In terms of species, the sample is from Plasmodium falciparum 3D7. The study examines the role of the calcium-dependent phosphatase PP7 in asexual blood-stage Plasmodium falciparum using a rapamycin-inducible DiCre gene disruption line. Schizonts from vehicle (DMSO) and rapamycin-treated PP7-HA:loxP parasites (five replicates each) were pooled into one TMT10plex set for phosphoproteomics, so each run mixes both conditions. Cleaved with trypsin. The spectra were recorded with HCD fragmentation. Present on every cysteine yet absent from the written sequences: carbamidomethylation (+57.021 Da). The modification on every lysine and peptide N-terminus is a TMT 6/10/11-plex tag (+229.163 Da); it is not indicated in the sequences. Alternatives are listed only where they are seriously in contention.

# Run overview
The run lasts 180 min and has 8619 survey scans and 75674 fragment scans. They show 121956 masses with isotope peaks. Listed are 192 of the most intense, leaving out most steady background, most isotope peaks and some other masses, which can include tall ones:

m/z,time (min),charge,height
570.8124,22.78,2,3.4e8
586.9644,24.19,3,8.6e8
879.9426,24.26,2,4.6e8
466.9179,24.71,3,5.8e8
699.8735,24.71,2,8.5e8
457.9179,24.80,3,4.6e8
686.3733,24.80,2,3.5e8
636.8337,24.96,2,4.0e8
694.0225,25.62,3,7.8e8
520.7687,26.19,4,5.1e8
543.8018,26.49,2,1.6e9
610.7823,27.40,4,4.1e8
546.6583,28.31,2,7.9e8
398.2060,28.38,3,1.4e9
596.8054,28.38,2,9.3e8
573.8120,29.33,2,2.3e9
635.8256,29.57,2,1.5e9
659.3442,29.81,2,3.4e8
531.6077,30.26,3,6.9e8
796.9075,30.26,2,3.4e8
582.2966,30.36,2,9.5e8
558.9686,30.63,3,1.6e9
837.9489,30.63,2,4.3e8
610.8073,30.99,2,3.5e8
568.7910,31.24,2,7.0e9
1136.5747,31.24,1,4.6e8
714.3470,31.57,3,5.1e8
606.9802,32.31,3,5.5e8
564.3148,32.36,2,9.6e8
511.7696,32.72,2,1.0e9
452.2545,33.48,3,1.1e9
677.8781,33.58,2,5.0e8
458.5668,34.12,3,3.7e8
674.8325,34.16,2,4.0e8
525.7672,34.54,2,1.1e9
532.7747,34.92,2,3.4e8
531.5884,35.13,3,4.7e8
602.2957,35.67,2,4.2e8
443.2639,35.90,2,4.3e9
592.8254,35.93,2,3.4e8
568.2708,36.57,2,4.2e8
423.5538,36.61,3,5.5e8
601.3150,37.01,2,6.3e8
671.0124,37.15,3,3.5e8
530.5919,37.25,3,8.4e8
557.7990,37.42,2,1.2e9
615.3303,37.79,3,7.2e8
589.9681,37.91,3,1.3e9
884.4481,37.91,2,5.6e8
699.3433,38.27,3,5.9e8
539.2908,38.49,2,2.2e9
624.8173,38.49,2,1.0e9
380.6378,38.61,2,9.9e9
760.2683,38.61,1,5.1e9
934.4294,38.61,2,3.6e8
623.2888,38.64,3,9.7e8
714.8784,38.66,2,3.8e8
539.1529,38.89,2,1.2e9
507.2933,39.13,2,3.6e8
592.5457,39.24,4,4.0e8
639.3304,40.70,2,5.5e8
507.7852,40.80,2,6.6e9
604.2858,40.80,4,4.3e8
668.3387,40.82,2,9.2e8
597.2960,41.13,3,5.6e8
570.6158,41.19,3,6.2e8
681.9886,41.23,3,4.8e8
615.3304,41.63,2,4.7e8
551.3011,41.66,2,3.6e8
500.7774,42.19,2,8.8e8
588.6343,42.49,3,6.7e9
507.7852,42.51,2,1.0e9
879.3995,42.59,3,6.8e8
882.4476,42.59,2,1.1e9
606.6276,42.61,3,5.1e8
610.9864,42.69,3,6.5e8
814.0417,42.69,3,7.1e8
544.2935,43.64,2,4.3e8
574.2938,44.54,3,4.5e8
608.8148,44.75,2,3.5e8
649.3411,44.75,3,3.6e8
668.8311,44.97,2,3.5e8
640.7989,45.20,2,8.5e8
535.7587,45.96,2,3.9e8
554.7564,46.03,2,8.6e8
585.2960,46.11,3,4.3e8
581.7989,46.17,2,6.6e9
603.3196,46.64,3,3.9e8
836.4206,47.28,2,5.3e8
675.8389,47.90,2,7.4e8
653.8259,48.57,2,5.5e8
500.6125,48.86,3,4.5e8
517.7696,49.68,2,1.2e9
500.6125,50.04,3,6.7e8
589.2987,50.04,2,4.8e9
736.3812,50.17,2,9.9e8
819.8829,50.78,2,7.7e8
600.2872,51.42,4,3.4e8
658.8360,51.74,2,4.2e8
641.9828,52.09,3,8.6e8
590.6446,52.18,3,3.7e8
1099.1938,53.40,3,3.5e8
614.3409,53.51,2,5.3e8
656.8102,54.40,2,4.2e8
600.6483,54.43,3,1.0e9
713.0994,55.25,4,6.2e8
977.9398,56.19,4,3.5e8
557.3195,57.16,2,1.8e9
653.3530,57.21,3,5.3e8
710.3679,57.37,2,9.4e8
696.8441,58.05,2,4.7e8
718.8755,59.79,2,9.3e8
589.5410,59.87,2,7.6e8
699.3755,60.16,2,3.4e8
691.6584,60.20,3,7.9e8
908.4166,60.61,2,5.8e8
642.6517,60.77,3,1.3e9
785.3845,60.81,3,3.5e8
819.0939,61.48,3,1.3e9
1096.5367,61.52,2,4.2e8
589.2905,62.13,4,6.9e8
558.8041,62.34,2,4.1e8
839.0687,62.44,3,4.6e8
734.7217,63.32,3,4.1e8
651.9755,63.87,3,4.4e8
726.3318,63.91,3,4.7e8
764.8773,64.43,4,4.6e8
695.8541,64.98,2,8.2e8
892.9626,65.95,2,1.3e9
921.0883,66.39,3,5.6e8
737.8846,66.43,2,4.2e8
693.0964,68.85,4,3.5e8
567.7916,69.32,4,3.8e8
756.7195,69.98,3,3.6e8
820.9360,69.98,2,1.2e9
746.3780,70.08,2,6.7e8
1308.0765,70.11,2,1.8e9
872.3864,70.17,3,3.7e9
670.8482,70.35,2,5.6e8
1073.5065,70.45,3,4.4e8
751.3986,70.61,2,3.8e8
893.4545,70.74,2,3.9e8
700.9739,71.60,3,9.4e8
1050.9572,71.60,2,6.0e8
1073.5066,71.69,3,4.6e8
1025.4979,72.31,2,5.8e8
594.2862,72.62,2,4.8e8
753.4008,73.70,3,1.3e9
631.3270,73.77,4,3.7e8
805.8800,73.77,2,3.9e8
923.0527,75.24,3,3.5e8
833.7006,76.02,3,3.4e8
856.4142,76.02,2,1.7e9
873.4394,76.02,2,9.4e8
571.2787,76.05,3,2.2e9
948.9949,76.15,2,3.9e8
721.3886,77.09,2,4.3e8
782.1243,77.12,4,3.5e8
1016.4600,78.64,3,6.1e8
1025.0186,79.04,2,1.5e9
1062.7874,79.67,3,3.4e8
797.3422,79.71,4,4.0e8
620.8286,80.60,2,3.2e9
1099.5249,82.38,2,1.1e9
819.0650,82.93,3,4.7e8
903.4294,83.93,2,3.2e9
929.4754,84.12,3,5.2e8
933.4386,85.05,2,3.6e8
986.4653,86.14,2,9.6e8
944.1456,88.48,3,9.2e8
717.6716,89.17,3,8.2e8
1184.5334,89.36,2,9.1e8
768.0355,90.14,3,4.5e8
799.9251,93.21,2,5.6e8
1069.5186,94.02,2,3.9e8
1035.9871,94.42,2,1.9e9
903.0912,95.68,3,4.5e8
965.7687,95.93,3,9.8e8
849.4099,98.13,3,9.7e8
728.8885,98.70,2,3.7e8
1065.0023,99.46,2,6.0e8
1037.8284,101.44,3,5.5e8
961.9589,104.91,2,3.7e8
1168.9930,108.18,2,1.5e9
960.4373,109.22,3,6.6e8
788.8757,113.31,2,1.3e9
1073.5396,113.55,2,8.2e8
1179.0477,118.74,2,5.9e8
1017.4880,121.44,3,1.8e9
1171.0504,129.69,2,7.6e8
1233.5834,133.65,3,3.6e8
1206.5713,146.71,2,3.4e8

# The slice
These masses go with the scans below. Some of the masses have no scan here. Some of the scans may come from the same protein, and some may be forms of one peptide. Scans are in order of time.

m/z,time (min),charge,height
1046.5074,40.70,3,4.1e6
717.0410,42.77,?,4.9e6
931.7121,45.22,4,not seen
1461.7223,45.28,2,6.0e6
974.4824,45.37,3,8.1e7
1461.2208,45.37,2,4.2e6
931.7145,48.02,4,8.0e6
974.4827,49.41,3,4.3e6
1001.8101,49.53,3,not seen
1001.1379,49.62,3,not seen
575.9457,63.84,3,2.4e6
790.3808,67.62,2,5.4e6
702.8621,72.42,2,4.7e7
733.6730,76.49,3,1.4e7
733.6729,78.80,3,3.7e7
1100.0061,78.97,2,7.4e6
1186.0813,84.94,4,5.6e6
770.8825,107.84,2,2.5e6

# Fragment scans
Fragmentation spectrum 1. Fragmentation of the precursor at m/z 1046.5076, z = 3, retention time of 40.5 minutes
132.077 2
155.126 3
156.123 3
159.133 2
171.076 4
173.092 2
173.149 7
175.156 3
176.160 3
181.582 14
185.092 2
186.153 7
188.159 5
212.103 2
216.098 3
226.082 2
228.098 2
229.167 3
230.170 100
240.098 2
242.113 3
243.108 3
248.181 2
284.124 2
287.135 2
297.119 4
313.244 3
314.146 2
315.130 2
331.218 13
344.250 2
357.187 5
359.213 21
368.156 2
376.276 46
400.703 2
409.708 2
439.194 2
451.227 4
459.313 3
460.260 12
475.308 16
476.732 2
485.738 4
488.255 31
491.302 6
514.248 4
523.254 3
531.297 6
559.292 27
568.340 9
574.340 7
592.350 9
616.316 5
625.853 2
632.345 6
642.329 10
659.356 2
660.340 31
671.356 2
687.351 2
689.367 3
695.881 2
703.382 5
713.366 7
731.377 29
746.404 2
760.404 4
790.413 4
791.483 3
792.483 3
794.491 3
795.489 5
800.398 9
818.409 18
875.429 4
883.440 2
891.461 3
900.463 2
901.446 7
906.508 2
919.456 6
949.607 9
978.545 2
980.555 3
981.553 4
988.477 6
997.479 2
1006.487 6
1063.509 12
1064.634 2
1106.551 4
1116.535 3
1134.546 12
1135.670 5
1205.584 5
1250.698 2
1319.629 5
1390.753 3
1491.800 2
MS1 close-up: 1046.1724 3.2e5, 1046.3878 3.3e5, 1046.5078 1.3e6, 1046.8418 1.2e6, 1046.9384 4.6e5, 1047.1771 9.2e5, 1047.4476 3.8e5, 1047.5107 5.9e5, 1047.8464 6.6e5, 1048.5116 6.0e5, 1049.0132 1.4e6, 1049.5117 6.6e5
Identified fragments: 376.276 (y1), 491.302 (y2), 592.350 (y3), 949.607 (y4), 475.308 (y4^2), 1064.634 (y5), 1135.670 (y6), 568.340 (y6^2), 1250.698 (y7), 625.853 (y7^2), 359.213 (b1), 488.255 (b2), 559.292 (b3), 660.340 (b4), 731.377 (b5), 818.409 (b6), 919.456 (b7), 1006.487 (b8), 1063.509 (b9), 1134.546 (b10), 1205.584 (b11), 1319.629 (b12), 574.340 (y3-H2O), 1390.753 (y9-H3PO4), 695.881 (y9-H3PO4^2), 1491.800 (y10-H3PO4), 746.404 (y10-H3PO4^2), 642.329 (b4-H2O), 713.366 (b5-H2O), 800.398 (b6-H2O), 901.446 (b7-H2O), 988.477 (b8-H2O), 1116.535 (b10-H2O), 331.218 (a1), 460.260 (a2), 531.297 (a3), 632.345 (a4), 703.382 (a5), 790.413 (a6), 891.461 (a7), 1106.551 (a10), 173.092 (internal AT), 216.098 (internal SGA), 243.108 (internal NQ), 287.135 (internal SGAA), 314.146 (internal ANQ), 459.313 (internal KT), 659.356 (internal DADK), 689.367 (internal DKTD), 230.170 (tag ion)
Best match: EEATASTSGAANQTTGT(+79.97)DADKTDK
Confidence in the match: very likely
Competing matches: EEATASTSGAANQTT(+79.97)GTDADKTDK - long shot
Too few site-determining ions to place the modification firmly.
From: Polyadenylate-binding protein (PF3D7_1224300, Q8I5H4)

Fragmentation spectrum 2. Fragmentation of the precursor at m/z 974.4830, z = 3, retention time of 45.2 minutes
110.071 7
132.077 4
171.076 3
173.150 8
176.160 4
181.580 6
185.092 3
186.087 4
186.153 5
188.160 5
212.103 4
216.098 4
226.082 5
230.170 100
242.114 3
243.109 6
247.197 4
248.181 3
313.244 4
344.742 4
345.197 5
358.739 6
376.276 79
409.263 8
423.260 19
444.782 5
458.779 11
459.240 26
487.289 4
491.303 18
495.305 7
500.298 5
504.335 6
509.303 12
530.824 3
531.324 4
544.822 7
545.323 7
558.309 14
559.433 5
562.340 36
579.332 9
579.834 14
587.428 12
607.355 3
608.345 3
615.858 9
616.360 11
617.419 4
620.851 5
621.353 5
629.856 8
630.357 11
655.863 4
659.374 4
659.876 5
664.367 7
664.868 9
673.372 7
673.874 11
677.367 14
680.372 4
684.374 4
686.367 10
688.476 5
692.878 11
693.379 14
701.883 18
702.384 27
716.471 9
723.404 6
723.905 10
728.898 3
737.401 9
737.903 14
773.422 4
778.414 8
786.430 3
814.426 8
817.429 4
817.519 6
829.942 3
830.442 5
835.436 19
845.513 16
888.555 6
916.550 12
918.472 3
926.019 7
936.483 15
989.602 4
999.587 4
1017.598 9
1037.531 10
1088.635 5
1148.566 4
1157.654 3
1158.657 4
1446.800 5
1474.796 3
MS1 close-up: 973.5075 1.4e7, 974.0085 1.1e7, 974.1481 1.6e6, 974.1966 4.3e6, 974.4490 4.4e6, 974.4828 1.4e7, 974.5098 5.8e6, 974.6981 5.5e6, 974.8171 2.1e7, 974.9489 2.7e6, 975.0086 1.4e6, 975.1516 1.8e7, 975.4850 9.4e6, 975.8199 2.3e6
Identified fragments: 376.276 (y1), 491.303 (y2), 562.340 (y3), 677.367 (y4), 778.414 (y5), 835.436 (y6), 936.483 (y7), 1037.531 (y8), 587.428 (b1), 716.471 (b2), 358.739 (b2^2), 845.513 (b3), 423.260 (b3^2), 916.550 (b4), 458.779 (b4^2), 1017.598 (b5), 509.303 (b5^2), 1088.635 (b6), 544.822 (b6^2), 817.429 (y6-H2O), 918.472 (y7-H2O), 1148.566 (y9-NH3), 999.587 (b5-H2O), 500.298 (b5-H2O^2), 1157.654 (b7-H3PO4), 579.332 (b7-H3PO4^2), 629.856 (b8-H3PO4^2), 673.372 (b9-H3PO4^2), 701.883 (b10-H3PO4^2), 737.401 (b11-H3PO4^2), 829.942 (b13-H3PO4^2), 559.433 (a1), 688.476 (a2), 817.519 (a3), 888.555 (a4), 989.602 (a5), 186.087 (internal AN), 216.098 (internal SGA), 243.109 (internal NQ), 230.170 (tag ion), 545.323 (b6^2 13C), 630.357 (b8-H3PO4^2 13C), 673.874 (b9-H3PO4^2 13C), 702.384 (b10-H3PO4^2 13C), 737.903 (b11-H3PO4^2 13C), 830.442 (b13-H3PO4^2 13C), 1158.657 (b7-H3PO4 13C)
Best match: KEEATAS(+79.97)TSGAANQTTGTDADK
Confidence in the match: very likely
From: Polyadenylate-binding protein (PF3D7_1224300, Q8I5H4)

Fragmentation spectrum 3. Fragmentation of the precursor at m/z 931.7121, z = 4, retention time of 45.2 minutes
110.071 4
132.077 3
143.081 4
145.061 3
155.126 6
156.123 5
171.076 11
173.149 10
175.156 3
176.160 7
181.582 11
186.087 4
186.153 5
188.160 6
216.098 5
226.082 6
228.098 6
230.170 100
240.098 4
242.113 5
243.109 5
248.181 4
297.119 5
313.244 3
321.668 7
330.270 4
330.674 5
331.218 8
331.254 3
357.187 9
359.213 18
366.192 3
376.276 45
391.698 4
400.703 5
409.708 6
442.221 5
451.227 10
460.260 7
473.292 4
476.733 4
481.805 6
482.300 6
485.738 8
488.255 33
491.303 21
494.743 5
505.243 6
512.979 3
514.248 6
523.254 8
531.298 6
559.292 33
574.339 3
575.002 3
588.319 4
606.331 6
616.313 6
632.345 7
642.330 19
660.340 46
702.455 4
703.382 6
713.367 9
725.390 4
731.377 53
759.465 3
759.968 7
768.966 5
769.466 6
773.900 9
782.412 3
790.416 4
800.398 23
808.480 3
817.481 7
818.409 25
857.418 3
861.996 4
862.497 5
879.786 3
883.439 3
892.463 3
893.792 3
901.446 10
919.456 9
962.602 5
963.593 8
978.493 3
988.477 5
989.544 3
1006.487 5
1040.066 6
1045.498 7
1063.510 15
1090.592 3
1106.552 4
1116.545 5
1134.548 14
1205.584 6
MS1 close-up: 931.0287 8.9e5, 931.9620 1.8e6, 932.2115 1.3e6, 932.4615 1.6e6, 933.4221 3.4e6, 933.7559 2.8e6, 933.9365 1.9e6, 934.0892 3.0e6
Identified fragments: 376.276 (y1), 491.303 (y2), 962.602 (y4), 481.805 (y4^2), 359.213 (b1), 488.255 (b2), 559.292 (b3), 660.340 (b4), 731.377 (b5), 818.409 (b6), 919.456 (b7), 1006.487 (b8), 1063.510 (b9), 1134.548 (b10), 1205.584 (b11), 473.292 (y2-H2O), 588.319 (y3-NH3), 759.465 (y7-H3PO4^2), 642.330 (b4-H2O), 713.367 (b5-H2O), 800.398 (b6-H2O), 901.446 (b7-H2O), 988.477 (b8-H2O), 1045.498 (b9-H2O), 1116.545 (b10-H2O), 331.218 (a1), 460.260 (a2), 531.298 (a3), 632.345 (a4), 703.382 (a5), 790.416 (a6), 978.493 (a8), 1106.552 (a10), 143.081 (internal AA), 145.061 (internal SG), 186.087 (internal AN), 216.098 (internal SGA), 243.109 (internal NQ), 230.170 (tag ion)
Best match: EEATASTSGAANQTTGTDADKT(+79.97)DKNDK
Confidence in the match: toss-up
Competing matches: EEATASTSGAANQT(+79.97)TGTDADKTDKNDK - long shot; EEATASTSGAANQTT(+79.97)GTDADKTDKNDK - long shot; EEATASTSGAANQTTGT(+79.97)DADKTDKNDK - long shot
Too few site-determining ions to place the modification firmly.
From: Polyadenylate-binding protein (PF3D7_1224300, Q8I5H4)

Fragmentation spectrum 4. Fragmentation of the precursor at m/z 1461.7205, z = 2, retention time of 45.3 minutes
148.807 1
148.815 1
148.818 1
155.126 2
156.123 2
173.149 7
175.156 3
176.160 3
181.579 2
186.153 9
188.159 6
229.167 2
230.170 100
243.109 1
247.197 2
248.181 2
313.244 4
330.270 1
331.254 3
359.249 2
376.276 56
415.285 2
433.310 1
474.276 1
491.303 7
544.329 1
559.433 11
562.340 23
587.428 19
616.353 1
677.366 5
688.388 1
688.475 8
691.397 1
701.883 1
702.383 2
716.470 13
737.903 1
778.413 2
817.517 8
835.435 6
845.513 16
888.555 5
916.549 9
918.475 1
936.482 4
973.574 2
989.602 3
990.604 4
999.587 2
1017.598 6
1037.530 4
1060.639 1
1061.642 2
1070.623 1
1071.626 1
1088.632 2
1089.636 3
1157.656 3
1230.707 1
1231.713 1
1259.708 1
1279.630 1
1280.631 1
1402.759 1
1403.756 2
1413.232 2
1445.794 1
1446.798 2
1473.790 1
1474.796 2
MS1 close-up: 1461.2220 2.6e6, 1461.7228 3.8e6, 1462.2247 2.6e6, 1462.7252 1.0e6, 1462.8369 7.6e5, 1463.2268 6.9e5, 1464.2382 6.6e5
Identified fragments: 376.276 (y1), 491.303 (y2), 562.340 (y3), 677.366 (y4), 778.413 (y5), 835.435 (y6), 936.482 (y7), 1037.530 (y8), 1279.630 (y10), 587.428 (b1), 716.470 (b2), 845.513 (b3), 916.549 (b4), 1017.598 (b5), 1088.632 (b6), 359.249 (y1-NH3), 474.276 (y2-NH3), 544.329 (y3-H2O), 918.475 (y7-H2O), 999.587 (b5-H2O), 1070.623 (b6-H2O), 1157.656 (b7-H3PO4), 1402.759 (b10-H3PO4), 1473.790 (b11-H3PO4), 559.433 (a1), 688.475 (a2), 817.517 (a3), 888.555 (a4), 989.602 (a5), 1060.639 (a6), 243.109 (internal NQ), 230.170 (tag ion), 990.604 (a5 13C), 1061.642 (a6 13C), 1071.626 (b6-H2O 13C), 1089.636 (b6 13C), 1280.631 (y10 13C), 1403.756 (b10-H3PO4 13C), 1474.796 (b11-H3PO4 13C)
Best match: KEEATAS(+79.97)TSGAANQTTGTDADK picked at isotope +1
Confidence in the match: toss-up
Competing matches: KEEATAST(+79.97)SGAANQTTGTDADK picked at isotope +1 - long shot; KEEATASTS(+79.97)GAANQTTGTDADK picked at isotope +1 - long shot
Too few site-determining ions to place the modification firmly.
From: Polyadenylate-binding protein (PF3D7_1224300, Q8I5H4)

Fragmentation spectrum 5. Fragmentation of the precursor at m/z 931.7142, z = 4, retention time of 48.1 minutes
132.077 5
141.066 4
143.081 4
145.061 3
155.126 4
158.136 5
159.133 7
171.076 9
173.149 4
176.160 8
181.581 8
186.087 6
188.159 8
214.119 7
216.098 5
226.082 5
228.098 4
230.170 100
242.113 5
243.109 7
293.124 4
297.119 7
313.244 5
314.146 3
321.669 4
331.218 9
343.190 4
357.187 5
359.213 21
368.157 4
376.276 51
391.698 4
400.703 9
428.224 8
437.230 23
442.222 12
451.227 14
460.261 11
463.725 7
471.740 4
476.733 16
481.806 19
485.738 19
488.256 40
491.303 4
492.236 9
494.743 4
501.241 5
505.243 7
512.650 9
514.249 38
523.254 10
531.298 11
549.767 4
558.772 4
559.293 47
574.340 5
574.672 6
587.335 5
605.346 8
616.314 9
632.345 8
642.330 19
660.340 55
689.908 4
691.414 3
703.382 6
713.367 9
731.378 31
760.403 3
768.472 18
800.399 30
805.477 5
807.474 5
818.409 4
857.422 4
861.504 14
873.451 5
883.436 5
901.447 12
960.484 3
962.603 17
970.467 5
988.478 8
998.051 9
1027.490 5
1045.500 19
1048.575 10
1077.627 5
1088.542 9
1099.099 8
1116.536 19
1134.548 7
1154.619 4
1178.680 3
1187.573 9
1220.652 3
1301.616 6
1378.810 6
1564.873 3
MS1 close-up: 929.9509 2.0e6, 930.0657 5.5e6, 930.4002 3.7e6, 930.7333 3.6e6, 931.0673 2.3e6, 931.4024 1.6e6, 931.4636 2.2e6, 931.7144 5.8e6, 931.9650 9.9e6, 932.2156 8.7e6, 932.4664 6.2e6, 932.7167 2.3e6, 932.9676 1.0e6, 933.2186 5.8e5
Identified fragments: 376.276 (y1), 491.303 (y2), 605.346 (y3), 962.603 (y4), 481.806 (y4^2), 1077.627 (y5), 1178.680 (y6), 768.472 (y7^2), 512.650 (y7^3), 861.504 (y9^2), 574.672 (y9^3), 998.051 (y12^2), 1048.575 (y13^2), 1099.099 (y14^2), 359.213 (b1), 488.256 (b2), 559.293 (b3), 660.340 (b4), 731.378 (b5), 818.409 (b6), 587.335 (y3-H2O), 1154.619 (y15-NH3^2), 642.330 (b4-H2O), 713.367 (b5-H2O), 800.399 (b6-H2O), 901.447 (b7-H3PO4), 988.478 (b8-H3PO4), 1045.500 (b9-H3PO4), 1116.536 (b10-H3PO4), 1187.573 (b11-H3PO4), 1301.616 (b12-H3PO4), 331.218 (a1), 460.261 (a2), 531.298 (a3), 632.345 (a4), 703.382 (a5), 143.081 (internal AA), 145.061 (internal SG), 186.087 (internal AN), 216.098 (internal SGA), 243.109 (internal NQ), 314.146 (internal ANQ), 574.340 (internal DKT), 230.170 (tag ion)
Best match: EEATAST(+79.97)SGAANQTTGTDADKTDKNDK
Confidence in the match: toss-up
Competing matches: EEATAS(+79.97)TSGAANQTTGTDADKTDKNDK - toss-up; EEATASTS(+79.97)GAANQTTGTDADKTDKNDK - long shot
Too few site-determining ions to place the modification firmly.
From: Polyadenylate-binding protein (PF3D7_1224300, Q8I5H4)

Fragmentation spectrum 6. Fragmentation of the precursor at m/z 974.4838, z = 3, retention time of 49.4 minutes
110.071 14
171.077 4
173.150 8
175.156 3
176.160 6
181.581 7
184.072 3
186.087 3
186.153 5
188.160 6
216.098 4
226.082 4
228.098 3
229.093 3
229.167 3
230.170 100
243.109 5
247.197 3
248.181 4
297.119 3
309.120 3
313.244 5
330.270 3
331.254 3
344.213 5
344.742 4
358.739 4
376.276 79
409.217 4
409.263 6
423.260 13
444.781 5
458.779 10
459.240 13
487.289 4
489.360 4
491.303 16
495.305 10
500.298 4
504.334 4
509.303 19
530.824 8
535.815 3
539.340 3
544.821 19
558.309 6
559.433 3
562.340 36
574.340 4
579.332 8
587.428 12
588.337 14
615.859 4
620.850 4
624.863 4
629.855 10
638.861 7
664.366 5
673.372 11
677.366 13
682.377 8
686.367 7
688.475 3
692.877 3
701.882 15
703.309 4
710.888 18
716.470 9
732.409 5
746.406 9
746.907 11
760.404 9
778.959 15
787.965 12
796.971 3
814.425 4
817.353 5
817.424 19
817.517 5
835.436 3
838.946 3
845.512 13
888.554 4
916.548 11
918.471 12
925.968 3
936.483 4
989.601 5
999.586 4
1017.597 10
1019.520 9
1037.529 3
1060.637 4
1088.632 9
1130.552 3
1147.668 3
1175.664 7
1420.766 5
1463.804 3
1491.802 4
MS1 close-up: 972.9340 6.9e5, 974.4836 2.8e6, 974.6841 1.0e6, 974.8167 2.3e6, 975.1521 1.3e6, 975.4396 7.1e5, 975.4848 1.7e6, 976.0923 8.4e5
Same precursor as scan 2, but 4 min later. A modification may sit on another residue here, which would move the fragments between the two sites. Recurring here: scan 2's b5, b5^2, b6, b6^2, y1, y2, y3 and y4.
Identified fragments: 376.276 (y1), 491.303 (y2), 562.340 (y3), 677.366 (y4), 587.428 (b1), 716.470 (b2), 358.739 (b2^2), 845.512 (b3), 423.260 (b3^2), 916.548 (b4), 458.779 (b4^2), 1017.597 (b5), 509.303 (b5^2), 1088.632 (b6), 544.821 (b6^2), 1175.664 (b7), 588.337 (b7^2), 638.861 (b8^2), 682.377 (b9^2), 1420.766 (b10), 710.888 (b10^2), 1491.802 (b11), 746.406 (b11^2), 838.946 (b13^2), 760.404 (y5-H3PO4), 817.424 (y6-H3PO4), 409.217 (y6-H3PO4^2), 918.471 (y7-H3PO4), 1019.520 (y8-H3PO4), 999.586 (b5-H2O), 500.298 (b5-H2O^2), 535.815 (b6-H2O^2), 579.332 (b7-H2O^2), 629.855 (b8-H2O^2), 673.372 (b9-H2O^2), 701.882 (b10-H2O^2), 559.433 (a1), 688.475 (a2), 817.517 (a3), 888.554 (a4), 989.601 (a5), 1060.637 (a6), 1147.668 (a7), 1463.804 (a11), 186.087 (internal AN), 216.098 (internal SGA), 243.109 (internal NQ), 230.170 (tag ion), 746.907 (b11^2 13C)
Best match: KEEATASTSGAANQTTGT(+79.97)DADK
Confidence in the match: likely
Competing matches: KEEATASTSGAANQT(+79.97)TGTDADK - long shot; KEEATASTSGAANQTT(+79.97)GTDADK - long shot
Too few site-determining ions to place the modification firmly.
From: Polyadenylate-binding protein (PF3D7_1224300, Q8I5H4)

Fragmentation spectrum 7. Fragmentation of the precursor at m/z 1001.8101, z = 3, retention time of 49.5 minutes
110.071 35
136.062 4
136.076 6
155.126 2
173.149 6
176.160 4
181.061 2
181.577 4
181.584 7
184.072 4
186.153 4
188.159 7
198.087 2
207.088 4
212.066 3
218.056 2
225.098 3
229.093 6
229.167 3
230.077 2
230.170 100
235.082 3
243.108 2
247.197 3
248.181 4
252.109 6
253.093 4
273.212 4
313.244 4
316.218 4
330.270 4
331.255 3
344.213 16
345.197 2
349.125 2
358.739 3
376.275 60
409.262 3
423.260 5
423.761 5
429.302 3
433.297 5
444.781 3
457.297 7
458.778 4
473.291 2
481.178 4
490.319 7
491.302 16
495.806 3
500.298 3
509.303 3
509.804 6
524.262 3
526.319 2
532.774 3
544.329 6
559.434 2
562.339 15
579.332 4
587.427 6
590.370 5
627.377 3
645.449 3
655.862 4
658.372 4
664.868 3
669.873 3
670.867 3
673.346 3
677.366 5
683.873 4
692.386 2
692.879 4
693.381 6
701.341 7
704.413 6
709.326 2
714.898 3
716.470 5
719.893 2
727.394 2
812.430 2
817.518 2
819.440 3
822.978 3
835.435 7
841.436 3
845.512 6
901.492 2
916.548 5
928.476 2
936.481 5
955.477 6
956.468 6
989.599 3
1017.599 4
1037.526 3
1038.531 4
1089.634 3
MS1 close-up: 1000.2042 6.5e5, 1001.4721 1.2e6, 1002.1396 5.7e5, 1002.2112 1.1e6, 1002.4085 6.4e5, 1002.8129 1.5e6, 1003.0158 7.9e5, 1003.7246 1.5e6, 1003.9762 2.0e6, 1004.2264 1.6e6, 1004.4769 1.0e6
Identified fragments: 376.275 (y1), 491.302 (y2), 562.339 (y3), 677.366 (y4), 835.435 (y6), 936.481 (y7), 1037.526 (y8), 587.427 (b1), 716.470 (b2), 358.739 (b2^2), 845.512 (b3), 423.260 (b3^2), 916.548 (b4), 458.778 (b4^2), 1017.599 (b5), 509.303 (b5^2), 473.291 (y2-H2O), 544.329 (y3-H2O), 500.298 (b5-H2O^2), 579.332 (b7-H3PO4^2), 559.434 (a1), 817.518 (a3), 989.599 (a5), 230.170 (tag ion), 423.761 (b3^2 13C), 509.804 (b5^2 13C), 1038.531 (y8 13C)
Best match: KEEATAS(+79.97)TS(+79.97)GAANQTTGTDADK picked at isotope +2
Confidence in the match: toss-up
Competing matches: KEEATAS(+79.97)T(+79.97)SGAANQTTGTDADK picked at isotope +2 - long shot
Too few site-determining ions to place the modification firmly.
From: Polyadenylate-binding protein (PF3D7_1224300, Q8I5H4)

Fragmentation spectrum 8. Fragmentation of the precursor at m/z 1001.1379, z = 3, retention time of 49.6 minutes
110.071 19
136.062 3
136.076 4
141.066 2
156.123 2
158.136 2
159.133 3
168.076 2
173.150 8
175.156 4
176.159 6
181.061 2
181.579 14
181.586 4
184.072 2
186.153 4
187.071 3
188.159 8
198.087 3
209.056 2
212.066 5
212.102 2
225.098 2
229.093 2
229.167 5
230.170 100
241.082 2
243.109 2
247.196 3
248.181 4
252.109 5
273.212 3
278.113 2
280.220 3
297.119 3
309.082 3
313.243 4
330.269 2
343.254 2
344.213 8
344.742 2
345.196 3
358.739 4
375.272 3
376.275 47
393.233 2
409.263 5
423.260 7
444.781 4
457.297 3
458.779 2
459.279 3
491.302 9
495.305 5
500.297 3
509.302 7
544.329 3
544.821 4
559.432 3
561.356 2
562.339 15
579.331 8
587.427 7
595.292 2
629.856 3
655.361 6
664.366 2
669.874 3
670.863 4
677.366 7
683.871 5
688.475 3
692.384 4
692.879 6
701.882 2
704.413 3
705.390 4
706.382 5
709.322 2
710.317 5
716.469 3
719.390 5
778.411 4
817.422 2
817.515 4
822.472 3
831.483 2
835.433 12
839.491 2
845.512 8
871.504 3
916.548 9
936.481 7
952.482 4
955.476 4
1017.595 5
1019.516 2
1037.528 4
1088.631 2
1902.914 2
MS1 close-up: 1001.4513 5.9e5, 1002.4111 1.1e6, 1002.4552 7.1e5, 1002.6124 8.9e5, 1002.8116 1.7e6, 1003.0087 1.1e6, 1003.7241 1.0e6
Relative to scan 2, this peptide measures about 79.96 Da heavier. The peaks in common include that scan's y1, y2, y3, y4, y5, y6, y7 and y8.
Identified fragments: 376.275 (y1), 491.302 (y2), 562.339 (y3), 677.366 (y4), 778.411 (y5), 835.433 (y6), 936.481 (y7), 1037.528 (y8), 587.427 (b1), 716.469 (b2), 358.739 (b2^2), 845.512 (b3), 423.260 (b3^2), 916.548 (b4), 458.779 (b4^2), 1017.595 (b5), 509.302 (b5^2), 1088.631 (b6), 544.821 (b6^2), 544.329 (y3-H2O), 817.422 (y6-H2O), 1019.516 (y8-H2O), 500.297 (b5-H2O^2), 579.331 (b7-H3PO4^2), 629.856 (b8-H3PO4^2), 559.432 (a1), 688.475 (a2), 817.515 (a3), 230.170 (tag ion), 459.279 (b4^2 13C)
Best match: KEEATAS(+79.97)TS(+79.97)GAANQTTGTDADK
Confidence in the match: toss-up
Competing matches: KEEATAS(+79.97)TSGAANQT(+79.97)TGTDADK - long shot
Too few site-determining ions to place the modification firmly.
From: Polyadenylate-binding protein (PF3D7_1224300, Q8I5H4)

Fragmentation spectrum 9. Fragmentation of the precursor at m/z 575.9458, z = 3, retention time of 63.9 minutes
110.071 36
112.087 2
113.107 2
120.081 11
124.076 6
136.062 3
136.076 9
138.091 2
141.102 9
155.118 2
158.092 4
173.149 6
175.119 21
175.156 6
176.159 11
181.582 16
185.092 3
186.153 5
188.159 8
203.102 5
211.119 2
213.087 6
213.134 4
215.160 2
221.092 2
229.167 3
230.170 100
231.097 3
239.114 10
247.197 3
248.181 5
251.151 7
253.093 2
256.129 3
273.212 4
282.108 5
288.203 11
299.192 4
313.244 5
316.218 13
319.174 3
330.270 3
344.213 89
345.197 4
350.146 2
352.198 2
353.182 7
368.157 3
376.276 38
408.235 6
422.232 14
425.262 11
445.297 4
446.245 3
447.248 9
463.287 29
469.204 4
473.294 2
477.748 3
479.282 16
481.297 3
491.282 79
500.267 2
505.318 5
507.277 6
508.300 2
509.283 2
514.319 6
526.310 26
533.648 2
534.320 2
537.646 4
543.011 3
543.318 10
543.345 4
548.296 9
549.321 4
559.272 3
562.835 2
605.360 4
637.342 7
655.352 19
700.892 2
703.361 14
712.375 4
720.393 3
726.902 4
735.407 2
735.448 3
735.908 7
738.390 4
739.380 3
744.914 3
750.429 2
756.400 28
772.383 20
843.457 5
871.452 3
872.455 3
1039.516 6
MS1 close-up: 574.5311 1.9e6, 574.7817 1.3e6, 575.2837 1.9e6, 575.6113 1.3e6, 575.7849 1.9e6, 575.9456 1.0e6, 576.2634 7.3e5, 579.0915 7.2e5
Identified fragments: 175.119 (y1), 288.203 (y2), 425.262 (y3), 213.134 (y3^2), 526.310 (y4), 655.352 (y5), 756.400 (y6), 344.213 (b1), 491.282 (b2), 703.361 (b4), 158.092 (y1-NH3), 408.235 (y3-NH3), 508.300 (y4-H2O), 509.283 (y4-NH3), 637.342 (y5-H2O), 319.174 (y5-H2O^2), 738.390 (y6-H2O), 739.380 (y6-NH3), 1039.516 (y9-H3PO4), 772.383 (b5-H3PO4), 871.452 (b6-H3PO4), 316.218 (a1), 463.287 (a2), 185.092 (internal PD-CO), 203.102 (internal TE-CO), 211.119 (internal TH-CO), 213.087 (internal PD), 231.097 (internal TE), 239.114 (internal TH), 251.151 (internal HL), 350.146 (internal ETH-H2O), 352.198 (internal THL), 368.157 (internal ETH), 469.204 (internal TETH), 110.071 (imm H), 112.087 (imm R-NH3), 120.081 (imm F), 230.170 (tag ion), 872.455 (b6-H3PO4 13C)
Best match: NFPDS(+79.97)VTETHLR picked at isotope +1
Confidence in the match: near certain
From: Polyadenylate-binding protein (PF3D7_1224300, Q8I5H4)

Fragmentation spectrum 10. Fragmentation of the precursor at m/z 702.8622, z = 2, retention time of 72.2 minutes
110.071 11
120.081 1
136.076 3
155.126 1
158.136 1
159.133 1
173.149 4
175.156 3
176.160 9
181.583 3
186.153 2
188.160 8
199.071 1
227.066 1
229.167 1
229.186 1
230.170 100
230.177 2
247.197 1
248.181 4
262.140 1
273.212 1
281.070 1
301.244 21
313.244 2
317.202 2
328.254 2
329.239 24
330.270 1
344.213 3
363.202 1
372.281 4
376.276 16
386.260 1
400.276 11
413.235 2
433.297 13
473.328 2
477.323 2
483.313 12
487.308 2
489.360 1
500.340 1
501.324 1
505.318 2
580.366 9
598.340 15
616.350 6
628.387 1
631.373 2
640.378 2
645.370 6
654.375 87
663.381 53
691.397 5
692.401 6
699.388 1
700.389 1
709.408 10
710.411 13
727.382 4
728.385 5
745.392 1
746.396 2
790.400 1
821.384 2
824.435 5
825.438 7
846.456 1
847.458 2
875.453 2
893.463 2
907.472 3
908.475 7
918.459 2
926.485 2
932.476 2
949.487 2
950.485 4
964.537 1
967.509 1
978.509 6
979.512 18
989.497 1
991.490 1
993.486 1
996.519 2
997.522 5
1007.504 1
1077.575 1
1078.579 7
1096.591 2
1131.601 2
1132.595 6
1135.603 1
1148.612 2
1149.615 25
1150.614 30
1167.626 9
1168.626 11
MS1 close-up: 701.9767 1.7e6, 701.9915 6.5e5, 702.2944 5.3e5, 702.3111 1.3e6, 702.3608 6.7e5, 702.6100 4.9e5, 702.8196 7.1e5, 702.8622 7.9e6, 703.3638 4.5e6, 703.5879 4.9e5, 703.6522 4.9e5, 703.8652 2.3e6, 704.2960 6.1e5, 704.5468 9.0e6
Identified fragments: 376.276 (y1), 433.297 (y2), 580.366 (y3), 709.408 (y4), 824.435 (y5), 329.239 (b1), 400.276 (b2), 691.397 (y4-H2O), 907.472 (y6-H3PO4), 978.509 (y7-H3PO4), 483.313 (b3-H3PO4), 598.340 (b4-H3PO4), 727.382 (b5-H3PO4), 301.244 (a1), 372.281 (a2), 120.081 (imm F), 230.170 (tag ion)
Best match: VAT(+79.97)DEFGK
Confidence in the match: near certain
From: Polyadenylate-binding protein (PF3D7_1224300, Q8I5H4)

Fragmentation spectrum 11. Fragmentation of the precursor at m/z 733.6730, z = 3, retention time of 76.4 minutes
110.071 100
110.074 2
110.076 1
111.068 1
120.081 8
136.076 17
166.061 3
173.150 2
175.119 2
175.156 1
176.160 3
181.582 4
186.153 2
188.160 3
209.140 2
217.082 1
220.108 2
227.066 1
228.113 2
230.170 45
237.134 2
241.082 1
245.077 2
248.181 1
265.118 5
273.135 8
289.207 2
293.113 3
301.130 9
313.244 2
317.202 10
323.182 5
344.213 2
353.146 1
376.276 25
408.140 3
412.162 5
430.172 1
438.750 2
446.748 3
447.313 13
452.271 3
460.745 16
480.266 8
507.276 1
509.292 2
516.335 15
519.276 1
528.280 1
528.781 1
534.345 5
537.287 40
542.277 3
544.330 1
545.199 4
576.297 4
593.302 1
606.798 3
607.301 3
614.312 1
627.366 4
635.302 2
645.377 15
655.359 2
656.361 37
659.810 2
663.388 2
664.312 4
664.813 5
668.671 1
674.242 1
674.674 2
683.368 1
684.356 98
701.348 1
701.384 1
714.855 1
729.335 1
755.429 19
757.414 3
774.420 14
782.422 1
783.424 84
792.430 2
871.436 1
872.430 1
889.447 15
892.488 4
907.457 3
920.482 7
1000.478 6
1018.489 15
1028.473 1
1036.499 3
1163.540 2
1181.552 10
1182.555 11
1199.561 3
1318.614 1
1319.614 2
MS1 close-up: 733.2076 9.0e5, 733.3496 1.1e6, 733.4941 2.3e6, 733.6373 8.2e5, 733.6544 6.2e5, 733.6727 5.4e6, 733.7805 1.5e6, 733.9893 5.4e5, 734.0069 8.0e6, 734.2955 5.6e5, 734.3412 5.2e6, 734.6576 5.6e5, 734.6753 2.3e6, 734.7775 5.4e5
Identified fragments: 376.276 (y1), 447.313 (y2), 614.312 (y3), 317.202 (b1), 480.266 (b2), 537.287 (b3), 684.356 (b4), 783.424 (b5), 920.482 (b6), 460.745 (b6^2), 542.277 (b7^2), 606.798 (b8^2), 664.312 (b9^2), 516.335 (y3-H3PO4), 645.377 (y4-H3PO4), 774.420 (y5-H3PO4), 889.447 (y6-H3PO4), 1018.489 (y7-H3PO4), 1181.552 (y8-H3PO4), 1318.614 (y9-H3PO4), 659.810 (y9-H3PO4^2), 519.276 (b3-H2O), 289.207 (a1), 452.271 (a2), 509.292 (a3), 656.361 (a4), 755.429 (a5), 892.488 (a6), 209.140 (internal VH-CO), 217.082 (internal ED-CO), 227.066 (internal ED-H2O), 237.134 (internal VH), 245.077 (internal ED), 265.118 (internal YE-CO), 273.135 (internal HY-CO), 293.113 (internal YE), 301.130 (internal HY), 408.140 (internal YED), 412.162 (internal HYE-H2O), 430.172 (internal HYE), 545.199 (internal HYED), 110.071 (imm H), 120.081 (imm F), 136.076 (imm Y), 230.170 (tag ion), 607.301 (b8^2 13C), 664.813 (b9^2 13C), 1182.555 (y8-H3PO4 13C), 1319.614 (y9-H3PO4 13C)
Best match: SYGFVHYEDEES(+79.97)AK
Confidence in the match: near certain
From: Polyadenylate-binding protein (PF3D7_1224300, Q8I5H4)

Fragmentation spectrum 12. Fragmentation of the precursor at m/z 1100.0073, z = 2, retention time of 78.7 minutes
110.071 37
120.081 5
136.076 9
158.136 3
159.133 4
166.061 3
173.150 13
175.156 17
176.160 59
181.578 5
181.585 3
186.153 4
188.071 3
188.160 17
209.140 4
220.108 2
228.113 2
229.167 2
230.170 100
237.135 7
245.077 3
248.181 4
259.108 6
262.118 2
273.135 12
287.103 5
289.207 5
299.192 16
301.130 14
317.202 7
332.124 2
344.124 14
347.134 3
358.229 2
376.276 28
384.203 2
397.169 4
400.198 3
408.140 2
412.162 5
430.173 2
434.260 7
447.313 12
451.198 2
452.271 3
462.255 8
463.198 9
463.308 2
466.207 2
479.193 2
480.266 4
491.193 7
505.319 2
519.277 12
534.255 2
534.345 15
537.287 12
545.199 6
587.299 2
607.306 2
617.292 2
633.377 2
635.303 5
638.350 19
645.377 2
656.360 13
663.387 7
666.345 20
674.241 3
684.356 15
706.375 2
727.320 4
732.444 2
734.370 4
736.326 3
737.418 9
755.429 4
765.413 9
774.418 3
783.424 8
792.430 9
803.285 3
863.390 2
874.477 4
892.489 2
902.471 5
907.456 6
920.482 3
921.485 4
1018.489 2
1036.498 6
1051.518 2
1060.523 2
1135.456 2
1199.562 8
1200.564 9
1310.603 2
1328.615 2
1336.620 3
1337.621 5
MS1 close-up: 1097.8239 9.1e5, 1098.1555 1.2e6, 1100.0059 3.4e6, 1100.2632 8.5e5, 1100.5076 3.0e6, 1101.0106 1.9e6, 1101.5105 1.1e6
Identified fragments: 376.276 (y1), 447.313 (y2), 534.345 (y3), 663.387 (y4), 792.430 (y5), 907.456 (y6), 1036.498 (y7), 1199.562 (y8), 1336.620 (y9), 397.169 (b1), 863.390 (b5), 645.377 (y4-H2O), 774.418 (y5-H2O), 1018.489 (y7-H2O), 462.255 (b2-H3PO4), 519.277 (b3-H3PO4), 666.345 (b4-H3PO4), 765.413 (b5-H3PO4), 902.471 (b6-H3PO4), 384.203 (internal FVH), 400.198 (internal VHY), 408.140 (internal YED), 412.162 (internal HYE-H2O), 430.173 (internal HYE), 545.199 (internal HYED), 110.071 (imm H), 120.081 (imm F), 136.076 (imm Y), 230.170 (tag ion), 1200.564 (y8 13C)
Best match: S(+79.97)YGFVHYEDEESAK
Confidence in the match: near certain
From: Polyadenylate-binding protein (PF3D7_1224300, Q8I5H4)

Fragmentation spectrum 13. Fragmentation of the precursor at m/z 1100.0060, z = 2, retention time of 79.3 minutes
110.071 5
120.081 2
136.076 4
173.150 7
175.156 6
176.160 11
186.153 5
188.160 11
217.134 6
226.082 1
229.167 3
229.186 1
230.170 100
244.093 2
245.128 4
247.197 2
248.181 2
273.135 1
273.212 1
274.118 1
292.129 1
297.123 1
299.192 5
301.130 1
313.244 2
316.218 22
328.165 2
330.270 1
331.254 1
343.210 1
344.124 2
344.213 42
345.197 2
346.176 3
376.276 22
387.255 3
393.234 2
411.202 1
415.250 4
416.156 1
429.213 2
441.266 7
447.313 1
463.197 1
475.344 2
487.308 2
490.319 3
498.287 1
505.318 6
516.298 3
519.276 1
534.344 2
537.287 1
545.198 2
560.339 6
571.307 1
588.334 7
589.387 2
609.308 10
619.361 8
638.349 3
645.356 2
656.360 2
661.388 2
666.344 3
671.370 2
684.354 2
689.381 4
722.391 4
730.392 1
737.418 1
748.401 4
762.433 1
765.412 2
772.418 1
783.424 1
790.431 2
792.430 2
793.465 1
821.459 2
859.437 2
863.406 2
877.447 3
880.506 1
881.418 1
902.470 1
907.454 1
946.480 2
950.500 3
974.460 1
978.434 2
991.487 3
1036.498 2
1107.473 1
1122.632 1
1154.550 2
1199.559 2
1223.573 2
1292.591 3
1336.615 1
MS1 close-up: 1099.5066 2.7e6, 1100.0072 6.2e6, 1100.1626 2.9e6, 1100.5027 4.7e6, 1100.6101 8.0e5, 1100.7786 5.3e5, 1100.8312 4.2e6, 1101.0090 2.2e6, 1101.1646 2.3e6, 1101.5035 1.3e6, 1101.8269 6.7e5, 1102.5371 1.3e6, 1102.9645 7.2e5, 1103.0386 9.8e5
The same precursor as scan 12. The peaks in common include scan 12's y1, y2, y3, y5, y6, y7, y8 and y9.
Identified fragments: 376.276 (y1), 447.313 (y2), 534.344 (y3), 792.430 (y5), 907.454 (y6), 1036.498 (y7), 1199.559 (y8), 1336.615 (y9), 519.276 (b3-H3PO4), 666.344 (b4-H3PO4), 765.412 (b5-H3PO4), 902.470 (b6-H3PO4), 110.071 (imm H), 120.081 (imm F), 136.076 (imm Y), 230.170 (tag ion)
Best match: S(+79.97)YGFVHYEDEESAK
Confidence in the match: very likely
From: Polyadenylate-binding protein (PF3D7_1224300, Q8I5H4)

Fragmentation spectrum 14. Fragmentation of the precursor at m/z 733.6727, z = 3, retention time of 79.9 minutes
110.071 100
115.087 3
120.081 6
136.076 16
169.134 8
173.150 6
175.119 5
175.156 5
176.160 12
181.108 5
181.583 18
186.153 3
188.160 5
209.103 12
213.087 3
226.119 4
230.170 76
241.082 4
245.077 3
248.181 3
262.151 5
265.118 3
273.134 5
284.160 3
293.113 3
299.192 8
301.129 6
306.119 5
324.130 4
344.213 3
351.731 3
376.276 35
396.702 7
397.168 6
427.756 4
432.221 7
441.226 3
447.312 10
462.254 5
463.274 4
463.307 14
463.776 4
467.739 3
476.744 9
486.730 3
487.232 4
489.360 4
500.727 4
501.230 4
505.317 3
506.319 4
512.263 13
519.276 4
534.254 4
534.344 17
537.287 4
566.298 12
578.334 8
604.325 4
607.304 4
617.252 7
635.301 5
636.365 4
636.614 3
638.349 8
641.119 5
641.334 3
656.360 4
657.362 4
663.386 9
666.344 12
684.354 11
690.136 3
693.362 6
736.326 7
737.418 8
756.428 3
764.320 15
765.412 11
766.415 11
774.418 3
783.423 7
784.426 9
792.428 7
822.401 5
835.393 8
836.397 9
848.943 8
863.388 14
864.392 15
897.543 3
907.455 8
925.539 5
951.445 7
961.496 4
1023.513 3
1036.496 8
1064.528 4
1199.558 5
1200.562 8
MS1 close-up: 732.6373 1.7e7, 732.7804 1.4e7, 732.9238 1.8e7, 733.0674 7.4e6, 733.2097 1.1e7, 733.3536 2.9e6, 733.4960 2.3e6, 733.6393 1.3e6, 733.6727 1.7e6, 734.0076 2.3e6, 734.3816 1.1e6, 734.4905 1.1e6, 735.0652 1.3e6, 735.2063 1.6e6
The same neutral mass as scan 13, at another charge. Shared peaks include scan 13's y1, y2, y3, y5, y6, y7 and y8.
Identified fragments: 376.276 (y1), 447.312 (y2), 534.344 (y3), 663.386 (y4), 792.428 (y5), 907.455 (y6), 1036.496 (y7), 1199.558 (y8), 397.168 (b1), 617.252 (b3), 764.320 (b4), 863.388 (b5), 500.727 (b6^2), 774.418 (y5-H2O), 462.254 (b2-H3PO4), 519.276 (b3-H3PO4), 666.344 (b4-H3PO4), 765.412 (b5-H3PO4), 736.326 (a4), 835.393 (a5), 441.226 (internal GFVH), 110.071 (imm H), 120.081 (imm F), 136.076 (imm Y), 230.170 (tag ion), 501.230 (b6^2 13C), 864.392 (b5 13C)
Best match: S(+79.97)YGFVHYEDEESAK
Confidence in the match: near certain
From: Polyadenylate-binding protein (PF3D7_1224300, Q8I5H4)

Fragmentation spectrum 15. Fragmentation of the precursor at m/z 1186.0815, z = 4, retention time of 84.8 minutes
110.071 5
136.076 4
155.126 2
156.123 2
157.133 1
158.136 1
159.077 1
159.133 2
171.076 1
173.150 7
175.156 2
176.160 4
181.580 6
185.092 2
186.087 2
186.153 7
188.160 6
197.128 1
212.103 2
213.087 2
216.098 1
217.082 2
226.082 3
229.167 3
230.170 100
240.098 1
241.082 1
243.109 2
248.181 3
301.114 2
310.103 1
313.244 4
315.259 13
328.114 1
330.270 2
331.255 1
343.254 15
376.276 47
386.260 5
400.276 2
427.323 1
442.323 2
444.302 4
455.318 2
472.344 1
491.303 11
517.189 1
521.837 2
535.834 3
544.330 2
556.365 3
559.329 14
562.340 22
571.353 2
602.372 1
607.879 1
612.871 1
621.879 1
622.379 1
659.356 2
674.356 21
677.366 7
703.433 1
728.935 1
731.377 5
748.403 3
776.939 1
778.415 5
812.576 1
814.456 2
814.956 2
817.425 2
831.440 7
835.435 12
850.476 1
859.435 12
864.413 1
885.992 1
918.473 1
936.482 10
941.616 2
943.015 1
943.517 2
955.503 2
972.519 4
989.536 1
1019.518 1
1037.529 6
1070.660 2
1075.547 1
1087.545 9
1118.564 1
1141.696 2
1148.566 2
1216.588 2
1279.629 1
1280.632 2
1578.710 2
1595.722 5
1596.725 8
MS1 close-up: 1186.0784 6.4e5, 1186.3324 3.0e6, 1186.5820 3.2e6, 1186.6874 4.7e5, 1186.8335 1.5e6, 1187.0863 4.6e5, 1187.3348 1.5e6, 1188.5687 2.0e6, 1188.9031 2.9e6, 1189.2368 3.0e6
Identified fragments: 376.276 (y1), 491.303 (y2), 562.340 (y3), 677.366 (y4), 778.415 (y5), 835.435 (y6), 936.482 (y7), 1037.529 (y8), 1279.629 (y10), 343.254 (b1), 444.302 (b2), 559.329 (b3), 674.356 (b4), 731.377 (b5), 859.435 (b6), 972.519 (b7), 1087.545 (b8), 1216.588 (b9), 1595.722 (b12), 544.330 (y3-H2O), 659.356 (y4-H2O), 817.425 (y6-H2O), 918.473 (y7-H2O), 1019.518 (y8-H2O), 1148.566 (y9-NH3), 1578.710 (b12-NH3), 315.259 (a1), 831.440 (a6), 159.077 (internal AS), 185.092 (internal DP-CO), 186.087 (internal GQ), 213.087 (internal DP), 217.082 (internal TD), 243.109 (internal NQ), 301.114 (internal DGQ), 427.323 (internal PK-CO), 455.318 (internal PK), 812.576 (internal PKK), 941.616 (internal PKKE), 1070.660 (internal PKKEE), 1141.696 (internal PKKEEA), 136.076 (imm Y), 230.170 (tag ion), 1280.632 (y10 13C), 1596.725 (b12 13C)
Best match: ITDDGQIDETYDPKKEEATASTS(+79.97)GAANQTTGTDADK
Confidence in the match: long shot
Competing matches: ITDDGQIDETYDPKKEEATAS(+79.97)TSGAANQTTGTDADK - long shot; ITDDGQIDETYDPKKEEATAST(+79.97)SGAANQTTGTDADK - long shot; ITDDGQIDETYDPKKEEAT(+79.97)ASTSGAANQTTGTDADK - long shot
Too few site-determining ions to place the modification firmly.
From: Polyadenylate-binding protein (PF3D7_1224300, Q8I5H4)

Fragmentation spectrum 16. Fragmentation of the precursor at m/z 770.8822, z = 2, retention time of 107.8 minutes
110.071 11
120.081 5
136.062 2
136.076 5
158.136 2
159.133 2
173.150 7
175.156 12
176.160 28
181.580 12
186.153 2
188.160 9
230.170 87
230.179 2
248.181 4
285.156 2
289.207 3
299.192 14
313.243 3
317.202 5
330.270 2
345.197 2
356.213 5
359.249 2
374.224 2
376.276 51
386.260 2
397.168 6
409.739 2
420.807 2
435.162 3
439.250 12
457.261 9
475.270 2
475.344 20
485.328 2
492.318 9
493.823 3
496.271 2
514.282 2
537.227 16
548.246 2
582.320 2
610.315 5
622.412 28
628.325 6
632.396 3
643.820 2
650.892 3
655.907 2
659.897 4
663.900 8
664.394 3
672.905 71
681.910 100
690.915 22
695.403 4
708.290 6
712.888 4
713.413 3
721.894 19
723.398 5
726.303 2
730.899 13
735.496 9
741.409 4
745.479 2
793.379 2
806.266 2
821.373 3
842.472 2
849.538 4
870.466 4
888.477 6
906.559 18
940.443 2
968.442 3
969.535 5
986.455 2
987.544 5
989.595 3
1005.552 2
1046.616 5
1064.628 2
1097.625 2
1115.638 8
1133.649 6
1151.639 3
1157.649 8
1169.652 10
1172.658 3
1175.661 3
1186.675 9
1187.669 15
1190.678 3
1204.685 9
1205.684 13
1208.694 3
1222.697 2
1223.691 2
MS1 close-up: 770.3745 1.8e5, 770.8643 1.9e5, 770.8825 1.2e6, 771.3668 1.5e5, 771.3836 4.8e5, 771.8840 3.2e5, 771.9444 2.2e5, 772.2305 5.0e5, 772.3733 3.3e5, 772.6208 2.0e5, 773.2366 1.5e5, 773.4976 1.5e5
Identified fragments: 376.276 (y1), 475.344 (y2), 622.412 (y3), 735.496 (y4), 849.538 (y5), 906.559 (y6), 397.168 (b1), 806.266 (b5), 359.249 (y1-NH3), 989.595 (y7-H3PO4), 1046.616 (y8-H3PO4), 356.213 (b2-H3PO4), 537.227 (b3-H3PO4), 708.290 (b5-H3PO4), 821.373 (b6-H3PO4), 968.442 (b7-H3PO4), 721.894 (precursor-H3PO4^2), 285.156 (internal GNI), 120.081 (imm F), 230.170 (tag ion)
Best match: S(+79.97)GT(+79.97)GNIFVK
Confidence in the match: near certain
From: Polyadenylate-binding protein (PF3D7_1224300, Q8I5H4)

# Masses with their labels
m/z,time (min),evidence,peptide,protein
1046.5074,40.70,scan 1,EEATASTSGAANQTTGT(+79.97)DADKTDK (site uncertain),Polyadenylate-binding protein (Q8I5H4)
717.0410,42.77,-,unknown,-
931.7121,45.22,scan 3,EEATASTSGAANQTTGTDADKT(+79.97)DKNDK (site uncertain),Polyadenylate-binding protein (Q8I5H4)
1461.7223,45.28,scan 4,KEEATAS(+79.97)TSGAANQTTGTDADK picked at isotope +1 (site uncertain),Polyadenylate-binding protein (Q8I5H4)
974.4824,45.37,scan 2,KEEATAS(+79.97)TSGAANQTTGTDADK,Polyadenylate-binding protein (Q8I5H4)
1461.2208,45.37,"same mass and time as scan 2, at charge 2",KEEATAS(+79.97)TSGAANQTTGTDADK,Polyadenylate-binding protein (Q8I5H4)
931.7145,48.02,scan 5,EEATAST(+79.97)SGAANQTTGTDADKTDKNDK (site uncertain),Polyadenylate-binding protein (Q8I5H4)
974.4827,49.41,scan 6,KEEATASTSGAANQTTGT(+79.97)DADK (site uncertain),Polyadenylate-binding protein (Q8I5H4)
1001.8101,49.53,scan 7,KEEATAS(+79.97)TS(+79.97)GAANQTTGTDADK picked at isotope +2 (site uncertain),Polyadenylate-binding protein (Q8I5H4)
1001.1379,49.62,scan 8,KEEATAS(+79.97)TS(+79.97)GAANQTTGTDADK (site uncertain),Polyadenylate-binding protein (Q8I5H4)
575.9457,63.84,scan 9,NFPDS(+79.97)VTETHLR picked at isotope +1,Polyadenylate-binding protein (Q8I5H4)
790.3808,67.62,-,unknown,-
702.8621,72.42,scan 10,VAT(+79.97)DEFGK,Polyadenylate-binding protein (Q8I5H4)
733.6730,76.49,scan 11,SYGFVHYEDEES(+79.97)AK,Polyadenylate-binding protein (Q8I5H4)
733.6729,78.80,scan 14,S(+79.97)YGFVHYEDEESAK,Polyadenylate-binding protein (Q8I5H4)
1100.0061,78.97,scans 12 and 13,S(+79.97)YGFVHYEDEESAK,Polyadenylate-binding protein (Q8I5H4)
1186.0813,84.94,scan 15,ITDDGQIDETYDPKKEEATASTS(+79.97)GAANQTTGTDADK (site uncertain),Polyadenylate-binding protein (Q8I5H4)
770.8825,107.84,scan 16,S(+79.97)GT(+79.97)GNIFVK,Polyadenylate-binding protein (Q8I5H4)

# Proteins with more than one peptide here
- Scans 1, 2, 3, 4, 5, 6, 7, 8, 9, 10, 11, 12, 13, 14, 15 and 16: 8 peptides of Polyadenylate-binding protein (PF3D7_1224300, Q8I5H4). These scans cover residues 101-109, 135-142, 145-158, 199-210 and 256-297 of its 875 residues.